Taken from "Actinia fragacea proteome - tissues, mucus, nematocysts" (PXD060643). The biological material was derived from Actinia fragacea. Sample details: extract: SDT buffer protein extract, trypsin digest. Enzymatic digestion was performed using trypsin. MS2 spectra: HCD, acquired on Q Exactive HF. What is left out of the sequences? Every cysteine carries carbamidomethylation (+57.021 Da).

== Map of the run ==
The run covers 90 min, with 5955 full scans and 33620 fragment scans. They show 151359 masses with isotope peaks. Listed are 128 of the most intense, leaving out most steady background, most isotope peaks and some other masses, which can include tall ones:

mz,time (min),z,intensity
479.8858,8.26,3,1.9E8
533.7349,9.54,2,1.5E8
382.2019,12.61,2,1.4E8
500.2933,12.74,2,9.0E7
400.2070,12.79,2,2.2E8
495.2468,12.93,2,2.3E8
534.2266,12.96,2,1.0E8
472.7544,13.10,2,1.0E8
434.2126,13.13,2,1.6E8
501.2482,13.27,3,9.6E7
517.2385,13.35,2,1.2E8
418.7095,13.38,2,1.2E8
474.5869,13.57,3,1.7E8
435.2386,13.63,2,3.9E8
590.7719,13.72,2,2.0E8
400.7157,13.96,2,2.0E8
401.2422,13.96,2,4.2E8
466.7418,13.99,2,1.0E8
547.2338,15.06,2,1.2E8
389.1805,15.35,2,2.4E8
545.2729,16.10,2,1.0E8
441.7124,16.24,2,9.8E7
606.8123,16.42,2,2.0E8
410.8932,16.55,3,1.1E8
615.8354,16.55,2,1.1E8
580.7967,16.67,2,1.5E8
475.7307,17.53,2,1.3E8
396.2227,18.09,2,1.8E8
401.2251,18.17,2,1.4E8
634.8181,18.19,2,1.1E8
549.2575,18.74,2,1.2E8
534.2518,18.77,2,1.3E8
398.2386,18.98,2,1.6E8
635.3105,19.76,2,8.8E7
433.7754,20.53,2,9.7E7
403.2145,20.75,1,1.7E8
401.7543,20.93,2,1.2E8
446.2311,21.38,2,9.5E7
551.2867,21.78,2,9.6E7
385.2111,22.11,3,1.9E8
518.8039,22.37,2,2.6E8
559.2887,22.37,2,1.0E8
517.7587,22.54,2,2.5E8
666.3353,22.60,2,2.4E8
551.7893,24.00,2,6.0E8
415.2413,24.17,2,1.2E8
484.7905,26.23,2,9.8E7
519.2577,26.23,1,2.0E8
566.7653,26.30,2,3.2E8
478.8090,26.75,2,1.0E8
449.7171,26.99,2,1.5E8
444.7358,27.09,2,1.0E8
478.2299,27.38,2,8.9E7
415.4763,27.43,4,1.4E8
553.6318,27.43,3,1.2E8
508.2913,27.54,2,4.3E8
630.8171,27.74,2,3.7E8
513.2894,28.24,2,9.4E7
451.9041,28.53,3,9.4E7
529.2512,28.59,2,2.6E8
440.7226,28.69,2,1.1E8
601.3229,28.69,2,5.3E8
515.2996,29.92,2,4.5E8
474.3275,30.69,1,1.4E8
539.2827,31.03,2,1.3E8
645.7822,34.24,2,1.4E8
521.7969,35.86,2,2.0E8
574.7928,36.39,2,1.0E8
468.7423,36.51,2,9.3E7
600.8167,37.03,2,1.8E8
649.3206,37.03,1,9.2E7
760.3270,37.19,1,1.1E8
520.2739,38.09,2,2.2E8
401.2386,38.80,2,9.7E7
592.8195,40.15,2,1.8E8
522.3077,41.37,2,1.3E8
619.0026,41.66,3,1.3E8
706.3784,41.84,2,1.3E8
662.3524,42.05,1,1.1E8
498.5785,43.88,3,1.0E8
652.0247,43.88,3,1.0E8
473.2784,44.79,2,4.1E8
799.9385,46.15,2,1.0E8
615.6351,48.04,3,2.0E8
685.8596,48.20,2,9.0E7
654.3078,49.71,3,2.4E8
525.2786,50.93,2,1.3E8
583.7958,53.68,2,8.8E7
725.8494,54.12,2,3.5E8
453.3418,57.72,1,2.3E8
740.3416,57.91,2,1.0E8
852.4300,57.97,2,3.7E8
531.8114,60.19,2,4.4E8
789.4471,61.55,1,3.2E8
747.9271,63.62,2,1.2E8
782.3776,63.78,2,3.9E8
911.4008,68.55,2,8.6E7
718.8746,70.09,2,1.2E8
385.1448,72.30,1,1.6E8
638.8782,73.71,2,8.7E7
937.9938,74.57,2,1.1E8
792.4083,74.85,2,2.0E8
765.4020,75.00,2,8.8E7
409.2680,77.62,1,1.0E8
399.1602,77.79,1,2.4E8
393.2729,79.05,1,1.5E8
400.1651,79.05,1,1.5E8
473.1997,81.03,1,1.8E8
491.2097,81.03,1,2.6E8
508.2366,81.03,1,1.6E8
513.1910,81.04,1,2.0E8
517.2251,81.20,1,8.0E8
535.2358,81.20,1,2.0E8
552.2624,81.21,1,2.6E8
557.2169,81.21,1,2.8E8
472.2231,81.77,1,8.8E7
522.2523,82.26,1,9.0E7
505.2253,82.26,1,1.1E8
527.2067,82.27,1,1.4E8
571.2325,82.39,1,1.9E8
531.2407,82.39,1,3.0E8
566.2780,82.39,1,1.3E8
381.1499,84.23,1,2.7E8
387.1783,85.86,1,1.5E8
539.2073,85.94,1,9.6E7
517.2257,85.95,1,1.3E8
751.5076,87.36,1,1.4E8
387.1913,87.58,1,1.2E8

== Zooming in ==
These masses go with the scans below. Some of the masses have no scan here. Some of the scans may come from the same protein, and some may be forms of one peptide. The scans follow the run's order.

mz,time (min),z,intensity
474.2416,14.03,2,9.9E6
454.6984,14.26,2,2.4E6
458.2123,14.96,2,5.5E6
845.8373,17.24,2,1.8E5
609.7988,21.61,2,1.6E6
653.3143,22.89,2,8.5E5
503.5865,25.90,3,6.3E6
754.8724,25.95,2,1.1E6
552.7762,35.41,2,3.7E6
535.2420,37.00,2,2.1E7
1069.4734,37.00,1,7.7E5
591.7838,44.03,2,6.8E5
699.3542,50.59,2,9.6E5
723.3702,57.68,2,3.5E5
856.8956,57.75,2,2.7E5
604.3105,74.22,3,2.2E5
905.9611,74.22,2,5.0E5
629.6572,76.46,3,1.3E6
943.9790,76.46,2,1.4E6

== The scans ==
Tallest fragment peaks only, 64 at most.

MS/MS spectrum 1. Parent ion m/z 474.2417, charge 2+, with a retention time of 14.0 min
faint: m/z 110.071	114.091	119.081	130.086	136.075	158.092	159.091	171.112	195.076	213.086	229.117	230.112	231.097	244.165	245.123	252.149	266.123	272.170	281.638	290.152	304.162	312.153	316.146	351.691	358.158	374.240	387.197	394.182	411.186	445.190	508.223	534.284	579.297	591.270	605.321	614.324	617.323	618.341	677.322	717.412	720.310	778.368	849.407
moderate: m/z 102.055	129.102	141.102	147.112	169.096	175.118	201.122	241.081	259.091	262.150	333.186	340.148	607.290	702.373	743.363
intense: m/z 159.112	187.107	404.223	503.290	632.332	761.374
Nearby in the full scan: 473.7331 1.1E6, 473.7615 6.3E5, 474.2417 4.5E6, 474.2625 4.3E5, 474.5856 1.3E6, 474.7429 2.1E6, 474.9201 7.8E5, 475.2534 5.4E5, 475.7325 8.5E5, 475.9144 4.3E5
Peptide call: SVEEVAASR
Assignment confidence: confident, 99%
From: Metalloendopeptidase (LOC116290089, A0A6P8HBG8, Actinia tenebrosa)
Ion assignments: 102.055 is imm E; 158.092 is y1-NH3; 159.112 is a2; 169.096 is b2-H2O; 171.112 is int VA; 175.118 is y1; 187.107 is b2; 201.122 is int VE-CO; 229.117 is int VE; 230.112 is int AAS; 231.097 is int EE-CO; 241.081 is int EE-H2O; 245.123 is y2-NH3; 252.149 is y5^2+; 259.091 is int EE; 262.150 is y2; 316.146 is b3; 333.186 is y3; 340.148 is int VEE-H2O; 358.158 is int VEE; 387.197 is y4-NH3; 404.223 is y4; 445.190 is b4; 503.290 is y5; 614.324 is y6-H2O; 632.332 is y6; 743.363 is y7-H2O; 761.374 is y7

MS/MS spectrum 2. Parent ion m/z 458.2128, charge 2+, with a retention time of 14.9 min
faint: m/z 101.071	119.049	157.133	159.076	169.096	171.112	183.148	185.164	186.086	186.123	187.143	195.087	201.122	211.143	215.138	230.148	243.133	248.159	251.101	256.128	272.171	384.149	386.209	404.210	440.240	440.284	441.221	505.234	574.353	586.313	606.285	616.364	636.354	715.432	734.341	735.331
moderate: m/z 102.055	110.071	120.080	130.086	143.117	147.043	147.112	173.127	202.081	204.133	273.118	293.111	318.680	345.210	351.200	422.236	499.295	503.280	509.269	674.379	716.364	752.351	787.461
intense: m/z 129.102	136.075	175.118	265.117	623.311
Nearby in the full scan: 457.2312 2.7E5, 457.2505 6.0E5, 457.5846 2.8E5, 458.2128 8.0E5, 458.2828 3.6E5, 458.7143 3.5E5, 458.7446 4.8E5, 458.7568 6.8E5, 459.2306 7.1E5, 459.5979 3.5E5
Peptide call: YENSAFGK
Assignment confidence: confident, 99%
From: Metalloendopeptidase (LOC116290089, A0A6P8HBG8, Actinia tenebrosa)
Ion assignments: 102.055 is imm E; 120.080 is imm F; 129.102 is y1-H2O; 130.086 is y1-NH3; 136.075 is imm Y; 147.112 is y1; 159.076 is int SA; 186.123 is y2-H2O; 202.081 is int NS; 204.133 is y2; 265.117 is a2; 273.118 is int NSA; 293.111 is b2; 351.200 is y3; 422.236 is y4; 509.269 is y5; 606.285 is y6-NH3; 623.311 is y6; 734.341 is y7-H2O; 735.331 is y7-NH3; 752.351 is y7

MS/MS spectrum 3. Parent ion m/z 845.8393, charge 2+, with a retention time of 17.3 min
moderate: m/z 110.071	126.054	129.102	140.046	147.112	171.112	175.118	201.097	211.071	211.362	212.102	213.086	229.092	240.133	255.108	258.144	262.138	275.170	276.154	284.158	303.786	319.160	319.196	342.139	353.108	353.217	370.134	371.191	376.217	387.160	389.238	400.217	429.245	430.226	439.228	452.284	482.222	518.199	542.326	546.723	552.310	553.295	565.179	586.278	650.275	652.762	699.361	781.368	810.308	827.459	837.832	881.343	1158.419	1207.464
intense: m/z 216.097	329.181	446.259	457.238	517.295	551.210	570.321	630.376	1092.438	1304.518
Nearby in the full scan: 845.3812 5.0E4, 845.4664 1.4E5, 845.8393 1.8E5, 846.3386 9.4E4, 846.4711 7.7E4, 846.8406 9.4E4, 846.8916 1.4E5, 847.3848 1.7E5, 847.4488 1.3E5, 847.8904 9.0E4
Peptide call: GTNNPDPNACVCEDK
Assignment confidence: confident, 99%
From: Metalloendopeptidase (LOC116290089, A0A6P8HBG8, Actinia tenebrosa)
Ion assignments: 129.102 is y1-H2O; 147.112 is y1; 255.108 is b3-H2O; 262.138 is y2; 370.134 is b4-NH3; 387.160 is b4; 546.723 is y9^2+; 551.210 is y4; 650.275 is y5; 652.762 is y11^2+; 810.308 is y6; 881.343 is y7; 1092.438 is y9; 1207.464 is y10; 1304.518 is y11

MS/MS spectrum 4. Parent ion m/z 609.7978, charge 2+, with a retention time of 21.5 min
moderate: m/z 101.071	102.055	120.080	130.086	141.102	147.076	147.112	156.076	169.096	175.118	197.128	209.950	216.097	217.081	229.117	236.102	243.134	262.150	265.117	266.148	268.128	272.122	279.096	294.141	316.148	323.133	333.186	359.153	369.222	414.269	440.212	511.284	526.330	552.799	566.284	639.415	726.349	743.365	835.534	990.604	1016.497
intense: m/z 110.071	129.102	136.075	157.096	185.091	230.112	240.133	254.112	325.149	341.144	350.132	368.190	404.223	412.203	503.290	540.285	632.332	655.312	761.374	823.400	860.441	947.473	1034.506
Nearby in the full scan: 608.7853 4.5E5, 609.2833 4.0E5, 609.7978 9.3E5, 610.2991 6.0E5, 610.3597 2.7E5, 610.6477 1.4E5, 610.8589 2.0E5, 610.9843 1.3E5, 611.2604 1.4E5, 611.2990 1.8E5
Compared with scan 1, this peptide measures about 271.11 Da heavier. Recurring here: that scan's y1, y2, y3, y4, y5, y6 and y7.
Peptide call: SPSSVEEVAASR
Assignment confidence: confident, 99%
From: Metalloendopeptidase (LOC116290089, A0A6P8HBG8, Actinia tenebrosa)
Ion assignments: 102.055 is imm E; 157.096 is a2; 175.118 is y1; 185.091 is b2; 229.117 is int VE; 230.112 is int AAS; 254.112 is b3-H2O; 262.150 is y2; 272.122 is b3; 316.148 is int SVE; 333.186 is y3; 341.144 is b4-H2O; 359.153 is b4; 404.223 is y4; 440.212 is b5-H2O; 503.290 is y5; 566.284 is y11^2+; 632.332 is y6; 743.365 is y7-H2O; 761.374 is y7; 860.441 is y8; 947.473 is y9; 1016.497 is y10-H2O; 1034.506 is y10

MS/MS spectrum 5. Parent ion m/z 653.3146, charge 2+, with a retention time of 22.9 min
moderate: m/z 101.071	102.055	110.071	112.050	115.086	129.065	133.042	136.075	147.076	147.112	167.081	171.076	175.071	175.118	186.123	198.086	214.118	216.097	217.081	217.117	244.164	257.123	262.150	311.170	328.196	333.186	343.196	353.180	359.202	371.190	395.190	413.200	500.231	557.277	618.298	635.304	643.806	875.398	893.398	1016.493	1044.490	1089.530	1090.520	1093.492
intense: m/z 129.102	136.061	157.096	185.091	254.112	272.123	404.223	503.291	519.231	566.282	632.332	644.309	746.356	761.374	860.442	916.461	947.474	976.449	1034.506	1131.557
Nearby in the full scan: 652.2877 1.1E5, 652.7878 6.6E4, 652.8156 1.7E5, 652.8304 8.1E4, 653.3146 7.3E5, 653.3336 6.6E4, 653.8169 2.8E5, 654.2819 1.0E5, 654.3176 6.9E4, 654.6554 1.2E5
Relative to scan 4, this peptide measures about 87.03 Da heavier. Shared peaks include scan 4's y4, y5, y6, y7, y8, y9, y10 and y11^2+. Shifted by that mass: scan 4's b2 to 272.123 (b3 here).
Peptide call: SSPSSVEEVAASR
Assignment confidence: confident, 99%
From: Metalloendopeptidase (LOC116290089, A0A6P8HBG8, Actinia tenebrosa)
Ion assignments: 102.055 is imm E; 147.076 is a2; 157.096 is int SP-CO; 167.081 is int SP-H2O; 175.071 is b2; 175.118 is y1; 185.091 is int SP; 254.112 is b3-H2O; 262.150 is y2; 272.123 is b3; 333.186 is y3; 371.190 is int PSSV; 404.223 is y4; 500.231 is int PSSVE; 503.291 is y5; 557.277 is y11-H2O^2+; 566.282 is y11^2+; 632.332 is y6; 644.309 is prec-H2O^2+; 761.374 is y7; 860.442 is y8; 947.474 is y9; 1016.493 is y10-H2O; 1034.506 is y10; 1131.557 is y11

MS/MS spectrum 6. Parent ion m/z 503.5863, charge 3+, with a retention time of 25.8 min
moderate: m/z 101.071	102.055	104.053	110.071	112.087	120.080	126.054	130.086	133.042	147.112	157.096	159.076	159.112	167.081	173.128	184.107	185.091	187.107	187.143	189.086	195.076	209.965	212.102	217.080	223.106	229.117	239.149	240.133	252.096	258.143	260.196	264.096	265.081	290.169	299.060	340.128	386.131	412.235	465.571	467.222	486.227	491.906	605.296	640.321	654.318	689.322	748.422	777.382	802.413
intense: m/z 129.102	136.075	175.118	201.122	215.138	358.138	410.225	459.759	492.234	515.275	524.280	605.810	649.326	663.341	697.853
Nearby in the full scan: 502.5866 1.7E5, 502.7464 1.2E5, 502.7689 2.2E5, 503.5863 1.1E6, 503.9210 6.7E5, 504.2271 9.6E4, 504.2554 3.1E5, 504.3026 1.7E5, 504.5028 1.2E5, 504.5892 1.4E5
Peptide call: NPSYEVRPVYER
Assignment confidence: confident, 99%
From: Metalloendopeptidase (LOC116290089, A0A6P8HBG8, Actinia tenebrosa)
Ion assignments: 102.055 is imm E; 112.087 is imm R-NH3; 136.075 is imm Y; 157.096 is int PS-CO; 167.081 is int PS-H2O; 175.118 is y1; 184.107 is a2; 185.091 is int PS; 195.076 is b2-NH3; 201.122 is int EV-CO; 212.102 is b2; 229.117 is int EV; 410.225 is y6^2+; 459.759 is y7^2+; 465.571 is y11^3+; 467.222 is y3; 515.275 is y8-H2O^2+; 524.280 is y8^2+; 605.810 is y9^2+; 640.321 is y10-H2O^2+; 649.326 is y10^2+; 663.341 is y5; 697.853 is y11^2+; 802.413 is y6-NH3

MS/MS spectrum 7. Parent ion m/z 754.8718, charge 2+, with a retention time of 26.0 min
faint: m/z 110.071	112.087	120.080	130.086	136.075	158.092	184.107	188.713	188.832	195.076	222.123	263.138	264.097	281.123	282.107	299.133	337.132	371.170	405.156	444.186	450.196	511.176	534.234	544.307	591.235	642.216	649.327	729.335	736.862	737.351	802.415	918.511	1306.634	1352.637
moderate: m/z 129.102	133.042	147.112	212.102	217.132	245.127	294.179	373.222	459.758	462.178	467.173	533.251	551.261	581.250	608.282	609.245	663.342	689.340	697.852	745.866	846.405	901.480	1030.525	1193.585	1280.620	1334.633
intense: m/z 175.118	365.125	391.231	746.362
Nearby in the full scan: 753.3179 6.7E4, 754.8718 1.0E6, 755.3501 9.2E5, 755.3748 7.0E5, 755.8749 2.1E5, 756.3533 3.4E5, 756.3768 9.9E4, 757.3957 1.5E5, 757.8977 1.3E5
The same neutral mass as scan 6, in a different charge state and at about the same time. Recurring here: scan 6's b2, y1, y5, y7^2+, y10^2+ and y11^2+.
Peptide call: NPSYEVRPVYER
Assignment confidence: confident, 99%
From: Metalloendopeptidase (LOC116290089, A0A6P8HBG8, Actinia tenebrosa)
Ion assignments: 112.087 is imm R-NH3; 136.075 is imm Y; 158.092 is y1-NH3; 175.118 is y1; 184.107 is a2; 195.076 is b2-NH3; 212.102 is b2; 281.123 is b3-H2O; 282.107 is b3-NH3; 299.133 is b3; 444.186 is b4-H2O; 450.196 is y3-NH3; 459.758 is y7^2+; 591.235 is b5; 649.327 is y10^2+; 663.342 is y5; 689.340 is y11-NH3^2+; 697.852 is y11^2+; 745.866 is prec-H2O^2+; 746.362 is prec-NH3^2+; 802.415 is y6-NH3; 846.405 is b7; 901.480 is y7-NH3; 918.511 is y7; 1030.525 is y8-NH3; 1193.585 is y9-NH3; 1280.620 is y10-NH3; 1306.634 is a11; 1334.633 is b11

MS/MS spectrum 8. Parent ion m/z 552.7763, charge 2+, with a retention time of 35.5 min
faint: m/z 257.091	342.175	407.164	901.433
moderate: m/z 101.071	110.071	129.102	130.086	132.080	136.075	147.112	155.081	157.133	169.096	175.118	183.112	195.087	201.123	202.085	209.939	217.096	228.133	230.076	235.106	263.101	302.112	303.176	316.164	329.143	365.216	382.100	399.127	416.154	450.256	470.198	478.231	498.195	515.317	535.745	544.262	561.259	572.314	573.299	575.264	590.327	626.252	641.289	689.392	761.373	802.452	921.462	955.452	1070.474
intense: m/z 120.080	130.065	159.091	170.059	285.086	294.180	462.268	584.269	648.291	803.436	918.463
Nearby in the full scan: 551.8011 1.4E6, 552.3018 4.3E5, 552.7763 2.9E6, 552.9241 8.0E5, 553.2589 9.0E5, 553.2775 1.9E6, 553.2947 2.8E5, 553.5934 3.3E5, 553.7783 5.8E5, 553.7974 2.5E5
Peptide call: WDNVQPAFK
Assignment confidence: confident, 99%
From: Metalloendopeptidase (LOC116290089, A0A6P8HBG8, Actinia tenebrosa)
Ion assignments: 101.071 is imm Q; 120.080 is imm F; 129.102 is y1-H2O; 130.086 is y1-NH3; 147.112 is y1; 159.091 is imm W; 169.096 is int PA; 228.133 is int VQ; 230.076 is int DN; 294.180 is y2; 302.112 is b2; 316.164 is int PAF; 329.143 is int DNV; 342.175 is int NVQ; 365.216 is y3; 399.127 is b3-NH3; 416.154 is b3; 462.268 is y4; 498.195 is b4-NH3; 544.262 is prec-NH3^2+; 573.299 is y5-NH3; 590.327 is y5; 626.252 is b5-NH3; 689.392 is y6; 803.436 is y7; 901.433 is y8-NH3; 918.463 is y8

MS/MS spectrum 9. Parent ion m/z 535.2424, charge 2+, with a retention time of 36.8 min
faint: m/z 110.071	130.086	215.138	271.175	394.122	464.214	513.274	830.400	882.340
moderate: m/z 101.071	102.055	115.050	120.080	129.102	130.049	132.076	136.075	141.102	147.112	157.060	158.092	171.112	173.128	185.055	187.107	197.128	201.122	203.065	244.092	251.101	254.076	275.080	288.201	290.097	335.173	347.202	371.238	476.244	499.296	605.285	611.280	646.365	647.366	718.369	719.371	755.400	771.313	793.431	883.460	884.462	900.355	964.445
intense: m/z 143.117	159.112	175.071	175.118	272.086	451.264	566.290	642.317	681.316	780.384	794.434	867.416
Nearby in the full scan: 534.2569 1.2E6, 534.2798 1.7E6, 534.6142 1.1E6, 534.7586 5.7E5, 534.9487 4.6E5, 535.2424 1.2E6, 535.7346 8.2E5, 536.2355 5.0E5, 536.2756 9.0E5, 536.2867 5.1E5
Peptide call: DSSVDDYLR
Assignment confidence: confident, 99%
From: Metalloendopeptidase (LOC116290089, A0A6P8HBG8, Actinia tenebrosa)
Ion assignments: 136.075 is imm Y; 158.092 is y1-NH3; 159.112 is int SV-CO; 175.071 is a2; 175.118 is y1; 185.055 is b2-H2O; 187.107 is int SV; 203.065 is b2; 271.175 is y2-NH3; 272.086 is b3-H2O; 288.201 is y2; 290.097 is b3; 394.122 is int DDY; 451.264 is y3; 566.290 is y4; 681.316 is y5; 780.384 is y6; 867.416 is y7

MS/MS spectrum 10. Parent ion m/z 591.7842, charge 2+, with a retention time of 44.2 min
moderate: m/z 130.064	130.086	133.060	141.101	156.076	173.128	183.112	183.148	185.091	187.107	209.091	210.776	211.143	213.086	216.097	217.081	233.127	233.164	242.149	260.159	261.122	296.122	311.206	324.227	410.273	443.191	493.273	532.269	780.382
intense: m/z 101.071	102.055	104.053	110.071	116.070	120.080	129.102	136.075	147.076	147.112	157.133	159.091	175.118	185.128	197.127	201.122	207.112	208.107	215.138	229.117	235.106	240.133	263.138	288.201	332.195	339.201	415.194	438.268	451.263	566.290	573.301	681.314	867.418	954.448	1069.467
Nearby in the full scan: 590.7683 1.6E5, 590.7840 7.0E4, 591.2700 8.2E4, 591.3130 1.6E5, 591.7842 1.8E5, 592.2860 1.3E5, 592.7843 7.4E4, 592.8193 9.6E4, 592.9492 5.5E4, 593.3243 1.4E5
Against scan 9, this peptide measures about 113.08 Da heavier. Recurring here: that scan's y1, y2, y3, y4, y5, y6 and y7.
Peptide call: LDSSVDDYLR
Assignment confidence: confident, 99%
From: Metalloendopeptidase (LOC116290089, A0A6P8HBG8, Actinia tenebrosa)
Ion assignments: 136.075 is imm Y; 175.118 is y1; 201.122 is a2; 229.117 is b2; 288.201 is y2; 451.263 is y3; 566.290 is y4; 681.314 is y5; 780.382 is y6; 867.418 is y7; 954.448 is y8; 1069.467 is y9

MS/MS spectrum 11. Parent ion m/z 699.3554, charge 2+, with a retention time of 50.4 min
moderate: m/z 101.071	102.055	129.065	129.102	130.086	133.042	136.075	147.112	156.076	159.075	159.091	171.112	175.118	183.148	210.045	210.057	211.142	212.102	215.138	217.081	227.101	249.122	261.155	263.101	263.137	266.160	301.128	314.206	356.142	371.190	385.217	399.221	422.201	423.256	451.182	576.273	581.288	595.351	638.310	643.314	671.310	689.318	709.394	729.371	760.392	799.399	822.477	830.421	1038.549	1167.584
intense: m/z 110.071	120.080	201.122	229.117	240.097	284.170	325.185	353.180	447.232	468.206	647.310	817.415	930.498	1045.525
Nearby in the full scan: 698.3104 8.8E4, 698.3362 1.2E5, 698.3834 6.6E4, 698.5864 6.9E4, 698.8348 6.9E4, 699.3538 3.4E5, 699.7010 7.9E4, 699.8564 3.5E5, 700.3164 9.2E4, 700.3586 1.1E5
Peptide call: (-17.03)-QQIDIGIAEYHK
Assignment confidence: confident, 99%
From: Metalloendopeptidase (LOC116290089, A0A6P8HBG8, Actinia tenebrosa)
Ion assignments: 101.071 is imm Q; 102.055 is imm E; 110.071 is imm H; 129.102 is y1-H2O; 130.086 is y1-NH3; 136.075 is imm Y; 147.112 is y1; 171.112 is int IG; 201.122 is int ID-CO; 212.102 is a2; 229.117 is int ID; 240.097 is b2; 266.160 is y2-H2O; 284.170 is y2; 301.128 is int YH; 325.185 is a3; 353.180 is b3; 371.190 is int GIAE; 399.221 is int IDIG; 447.232 is y3; 451.182 is b4-NH3; 468.206 is b4; 576.273 is y4; 581.288 is b5; 638.310 is b6; 647.310 is y5; 760.392 is y6; 799.399 is y7-H2O; 817.415 is y7; 930.498 is y8; 1045.525 is y9

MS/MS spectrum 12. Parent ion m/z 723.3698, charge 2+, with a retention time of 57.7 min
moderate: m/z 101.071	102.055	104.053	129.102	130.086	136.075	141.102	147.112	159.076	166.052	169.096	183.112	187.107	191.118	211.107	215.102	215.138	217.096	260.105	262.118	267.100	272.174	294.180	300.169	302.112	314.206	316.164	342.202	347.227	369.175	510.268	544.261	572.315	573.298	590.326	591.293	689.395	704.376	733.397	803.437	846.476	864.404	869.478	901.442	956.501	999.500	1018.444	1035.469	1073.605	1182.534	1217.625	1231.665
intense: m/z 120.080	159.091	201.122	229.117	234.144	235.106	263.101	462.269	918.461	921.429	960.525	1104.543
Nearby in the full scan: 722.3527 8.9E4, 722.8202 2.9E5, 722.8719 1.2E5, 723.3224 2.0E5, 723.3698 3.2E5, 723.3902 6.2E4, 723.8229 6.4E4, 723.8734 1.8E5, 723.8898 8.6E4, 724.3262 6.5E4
Relative to scan 8, this peptide measures about 341.19 Da heavier. Recurring here: scan 8's y1, y2, y4, y5, y6, y7 and y8.
Peptide call: EVLWDNVQPAFK
Assignment confidence: confident, 99%
From: Metalloendopeptidase (LOC116290089, A0A6P8HBG8, Actinia tenebrosa)
Ion assignments: 101.071 is imm Q; 102.055 is a1; 120.080 is imm F; 129.102 is y1-H2O; 130.086 is y1-NH3; 141.102 is int PA-CO; 147.112 is y1; 159.091 is imm W; 169.096 is int PA; 201.122 is a2; 211.107 is b2-H2O; 229.117 is b2; 272.174 is int LW-CO; 294.180 is y2; 300.169 is int LW; 302.112 is int WD; 314.206 is a3; 316.164 is int PAF; 342.202 is b3; 462.269 is y4; 510.268 is b4-H2O; 544.261 is y9-NH3^2+; 573.298 is y5-NH3; 590.326 is y5; 689.395 is y6; 803.437 is y7; 901.442 is y8-NH3; 918.461 is y8; 1104.543 is y9; 1217.625 is y10

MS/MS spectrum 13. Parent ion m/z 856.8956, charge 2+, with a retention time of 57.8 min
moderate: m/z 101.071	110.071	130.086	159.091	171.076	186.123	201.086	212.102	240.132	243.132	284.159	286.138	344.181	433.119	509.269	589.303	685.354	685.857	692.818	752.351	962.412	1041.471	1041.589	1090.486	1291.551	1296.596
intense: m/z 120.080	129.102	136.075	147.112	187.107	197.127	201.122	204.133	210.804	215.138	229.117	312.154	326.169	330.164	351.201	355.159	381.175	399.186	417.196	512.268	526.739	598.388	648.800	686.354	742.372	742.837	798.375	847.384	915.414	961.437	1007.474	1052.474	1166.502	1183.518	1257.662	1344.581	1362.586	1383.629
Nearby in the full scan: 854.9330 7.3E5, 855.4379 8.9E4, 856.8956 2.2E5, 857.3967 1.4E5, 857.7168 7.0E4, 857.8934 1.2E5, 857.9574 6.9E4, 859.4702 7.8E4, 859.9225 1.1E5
Compared with scan 2, this peptide measures about 797.37 Da heavier. Recurring here: scan 2's y1, y2, y3, y5 and y7. Shifted by that mass: scan 2's b2 to 1090.486 (b9 here).
Peptide call: DLTSIMHYENSAFGK
Assignment confidence: confident, 99%
From: Metalloendopeptidase (LOC116290089, A0A6P8HBG8, Actinia tenebrosa)
Ion assignments: 110.071 is imm H; 120.080 is imm F; 129.102 is y1-H2O; 130.086 is y1-NH3; 136.075 is imm Y; 147.112 is y1; 186.123 is y2-H2O; 187.107 is y2-NH3; 197.127 is int LT-H2O; 201.122 is a2; 204.133 is y2; 215.138 is int LT; 229.117 is b2; 312.154 is b3-H2O; 330.164 is b3; 351.201 is y3; 399.186 is b4-H2O; 417.196 is b4; 509.269 is y5; 512.268 is b5-H2O; 526.739 is y9^2+; 648.800 is y11^2+; 742.837 is y13^2+; 752.351 is y7; 798.375 is b7; 915.414 is y8; 961.437 is b8; 1052.474 is y9; 1090.486 is b9; 1183.518 is y10; 1291.551 is b11; 1296.596 is y11; 1344.581 is b12-H2O; 1362.586 is b12; 1383.629 is y12

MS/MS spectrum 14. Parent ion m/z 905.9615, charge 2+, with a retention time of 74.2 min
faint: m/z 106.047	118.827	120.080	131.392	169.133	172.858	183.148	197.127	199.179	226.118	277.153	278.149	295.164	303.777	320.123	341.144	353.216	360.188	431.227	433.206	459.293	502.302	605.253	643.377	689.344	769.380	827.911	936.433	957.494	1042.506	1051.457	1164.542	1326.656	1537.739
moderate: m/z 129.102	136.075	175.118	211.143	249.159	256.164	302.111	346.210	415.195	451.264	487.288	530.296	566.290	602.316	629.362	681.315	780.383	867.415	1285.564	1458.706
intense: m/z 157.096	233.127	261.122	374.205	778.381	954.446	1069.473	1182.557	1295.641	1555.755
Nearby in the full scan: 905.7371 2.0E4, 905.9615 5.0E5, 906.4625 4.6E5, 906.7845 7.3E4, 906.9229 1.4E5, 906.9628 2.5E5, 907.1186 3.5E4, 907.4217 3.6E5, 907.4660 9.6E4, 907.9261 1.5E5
Against scan 10, this peptide measures about 628.35 Da heavier. Shared peaks include that scan's y1, y3, y4, y5, y6, y7, y8 and y9.
Peptide call: GVVPYILDSSVDDYLR
Assignment confidence: confident, 99%
From: Metalloendopeptidase (LOC116290089, A0A6P8HBG8, Actinia tenebrosa)
Ion assignments: 129.102 is a2; 136.075 is imm Y; 157.096 is b2; 169.133 is int VP-CO; 175.118 is y1; 197.127 is int VP; 233.127 is int PY-CO; 249.159 is int YI-CO; 256.164 is b3; 261.122 is int PY; 277.153 is int YI; 353.216 is b4; 360.188 is int VPY; 374.205 is int PYI; 451.264 is y3; 487.288 is int PYIL; 566.290 is y4; 602.316 is int PYILD; 629.362 is b6; 681.315 is y5; 689.344 is int PYILDS; 769.380 is y13-H2O^2+; 778.381 is y13^2+; 780.383 is y6; 827.911 is y14^2+; 867.415 is y7; 936.433 is y8-H2O; 954.446 is y8; 1051.457 is y9-H2O; 1069.473 is y9; 1164.542 is y10-H2O; 1182.557 is y10; 1295.641 is y11; 1458.706 is y12; 1537.739 is y13-H2O; 1555.755 is y13

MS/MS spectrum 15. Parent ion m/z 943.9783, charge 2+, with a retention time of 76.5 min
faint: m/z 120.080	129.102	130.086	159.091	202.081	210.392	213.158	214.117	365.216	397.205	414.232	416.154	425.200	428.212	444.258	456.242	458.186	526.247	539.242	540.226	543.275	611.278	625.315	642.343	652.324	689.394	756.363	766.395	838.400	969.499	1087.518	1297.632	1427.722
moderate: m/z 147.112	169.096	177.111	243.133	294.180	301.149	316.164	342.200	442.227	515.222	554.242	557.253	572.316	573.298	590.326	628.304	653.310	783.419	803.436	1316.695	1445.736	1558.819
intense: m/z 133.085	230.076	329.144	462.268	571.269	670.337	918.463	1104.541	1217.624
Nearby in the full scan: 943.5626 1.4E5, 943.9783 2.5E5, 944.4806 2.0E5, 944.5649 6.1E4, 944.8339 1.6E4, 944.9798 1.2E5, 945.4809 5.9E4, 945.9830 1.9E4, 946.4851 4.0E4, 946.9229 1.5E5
Against scan 12, the neutral mass is about 441.22 Da heavier. Recurring here: that scan's y2, y4, y5, y6, y7, y8, y9 and y10. Shifted by that mass: that scan's b2 to 670.337 (b6 here), b3 to 783.419 (b7 here).
Peptide call: DNVIEVLWDNVQPAFK
Assignment confidence: confident, 99%
From: Metalloendopeptidase (LOC116290089, A0A6P8HBG8, Actinia tenebrosa)
Ion assignments: 120.080 is imm F; 129.102 is y1-H2O; 130.086 is y1-NH3; 147.112 is y1; 159.091 is imm W; 169.096 is int PA; 202.081 is a2; 213.158 is int VI; 214.117 is int NV; 230.076 is b2; 243.133 is int IE; 294.180 is y2; 301.149 is a3; 316.164 is int PAF; 329.144 is b3; 342.200 is int VIE; 365.216 is y3; 414.232 is a4; 416.154 is int WDN; 425.200 is b4-NH3; 442.227 is b4; 444.258 is y4-H2O; 456.242 is int NVIE; 462.268 is y4; 515.222 is int WDNV; 543.275 is a5; 554.242 is b5-NH3; 571.269 is b5; 573.298 is y5-NH3; 590.326 is y5; 642.343 is a6; 652.324 is b6-H2O; 653.310 is b6-NH3; 670.337 is b6; 689.394 is y6; 766.395 is b7-NH3; 783.419 is b7; 803.436 is y7; 918.463 is y8; 969.499 is b8; 1087.518 is y9-NH3; 1104.541 is y9; 1217.624 is y10; 1297.632 is b11; 1316.695 is y11; 1427.722 is y12-H2O; 1445.736 is y12; 1558.819 is y13

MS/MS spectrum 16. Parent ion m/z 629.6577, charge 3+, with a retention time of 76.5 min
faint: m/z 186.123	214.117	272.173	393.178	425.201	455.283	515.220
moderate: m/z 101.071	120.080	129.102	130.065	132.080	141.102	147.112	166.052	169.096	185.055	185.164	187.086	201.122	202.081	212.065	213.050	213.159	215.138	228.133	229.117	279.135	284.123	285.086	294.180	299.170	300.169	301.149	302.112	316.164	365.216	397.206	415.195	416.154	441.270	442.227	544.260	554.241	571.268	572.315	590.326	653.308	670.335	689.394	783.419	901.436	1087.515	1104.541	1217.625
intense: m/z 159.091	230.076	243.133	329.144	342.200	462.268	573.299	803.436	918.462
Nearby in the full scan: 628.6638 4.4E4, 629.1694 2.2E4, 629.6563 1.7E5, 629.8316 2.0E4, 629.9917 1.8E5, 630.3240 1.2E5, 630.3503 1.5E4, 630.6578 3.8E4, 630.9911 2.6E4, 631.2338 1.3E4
Same neutral mass as scan 15, at another charge and at about the same time. Shared peaks include that scan's y3, y4, y5, y6, y7, y8, y9 and y10.
Peptide call: DNVIEVLWDNVQPAFK
Assignment confidence: confident, 99%
From: Metalloendopeptidase (LOC116290089, A0A6P8HBG8, Actinia tenebrosa)
Ion assignments: 101.071 is imm Q; 120.080 is imm F; 129.102 is y1-H2O; 141.102 is int PA-CO; 147.112 is y1; 159.091 is imm W; 169.096 is int PA; 185.164 is int VI-CO; 186.123 is int NV-CO; 201.122 is int EV-CO; 202.081 is a2; 212.065 is b2-H2O; 213.050 is b2-NH3; 213.159 is int VI; 214.117 is int NV; 215.138 is int IE-CO; 228.133 is int VQ; 229.117 is int EV; 230.076 is b2; 243.133 is int IE; 272.173 is int LW-CO; 294.180 is y2; 300.169 is int LW; 301.149 is a3; 302.112 is int WD; 316.164 is int PAF; 329.144 is b3; 342.200 is int VIE; 365.216 is y3; 415.195 is int LWD; 416.154 is int WDN; 425.201 is b4-NH3; 441.270 is int VIEV; 442.227 is b4; 455.283 is int IEVL; 462.268 is y4; 515.220 is int WDNV; 544.260 is y9-NH3^2+; 554.241 is b5-NH3; 571.268 is b5; 573.299 is y5-NH3; 590.326 is y5; 653.308 is b6-NH3; 670.335 is b6; 689.394 is y6; 783.419 is b7; 803.436 is y7; 901.436 is y8-NH3; 918.462 is y8; 1087.515 is y9-NH3; 1104.541 is y9; 1217.625 is y10

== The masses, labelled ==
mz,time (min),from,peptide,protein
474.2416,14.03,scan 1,SVEEVAASR,Metalloendopeptidase (A0A6P8HBG8)
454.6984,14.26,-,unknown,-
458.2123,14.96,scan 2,YENSAFGK,Metalloendopeptidase (A0A6P8HBG8)
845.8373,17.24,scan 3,GTNNPDPNACVCEDK,Metalloendopeptidase (A0A6P8HBG8)
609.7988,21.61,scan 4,SPSSVEEVAASR,Metalloendopeptidase (A0A6P8HBG8)
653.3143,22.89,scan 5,SSPSSVEEVAASR,Metalloendopeptidase (A0A6P8HBG8)
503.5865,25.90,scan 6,NPSYEVRPVYER,Metalloendopeptidase (A0A6P8HBG8)
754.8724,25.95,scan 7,NPSYEVRPVYER,Metalloendopeptidase (A0A6P8HBG8)
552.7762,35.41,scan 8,WDNVQPAFK,Metalloendopeptidase (A0A6P8HBG8)
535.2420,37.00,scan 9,DSSVDDYLR,Metalloendopeptidase (A0A6P8HBG8)
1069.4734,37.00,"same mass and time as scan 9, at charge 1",DSSVDDYLR,Metalloendopeptidase (A0A6P8HBG8)
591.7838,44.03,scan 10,LDSSVDDYLR,Metalloendopeptidase (A0A6P8HBG8)
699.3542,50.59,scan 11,(-17.03)-QQIDIGIAEYHK,Metalloendopeptidase (A0A6P8HBG8)
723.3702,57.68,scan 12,EVLWDNVQPAFK,Metalloendopeptidase (A0A6P8HBG8)
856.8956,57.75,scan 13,DLTSIMHYENSAFGK,Metalloendopeptidase (A0A6P8HBG8)
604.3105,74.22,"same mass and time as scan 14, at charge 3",GVVPYILDSSVDDYLR,Metalloendopeptidase (A0A6P8HBG8)
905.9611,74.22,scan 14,GVVPYILDSSVDDYLR,Metalloendopeptidase (A0A6P8HBG8)
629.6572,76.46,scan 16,DNVIEVLWDNVQPAFK,Metalloendopeptidase (A0A6P8HBG8)
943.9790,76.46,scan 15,DNVIEVLWDNVQPAFK,Metalloendopeptidase (A0A6P8HBG8)

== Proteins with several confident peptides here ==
- Scans 1, 2, 3, 4, 5, 6, 7, 8, 9, 10, 11, 12, 13, 14, 15 and 16: 14 peptides of Metalloendopeptidase (LOC116290089, A0A6P8HBG8, Actinia tenebrosa). These scans cover residues 47-59, 100-127, 198-213, 232-246, 259-270 and 299-313 of its 602 residues.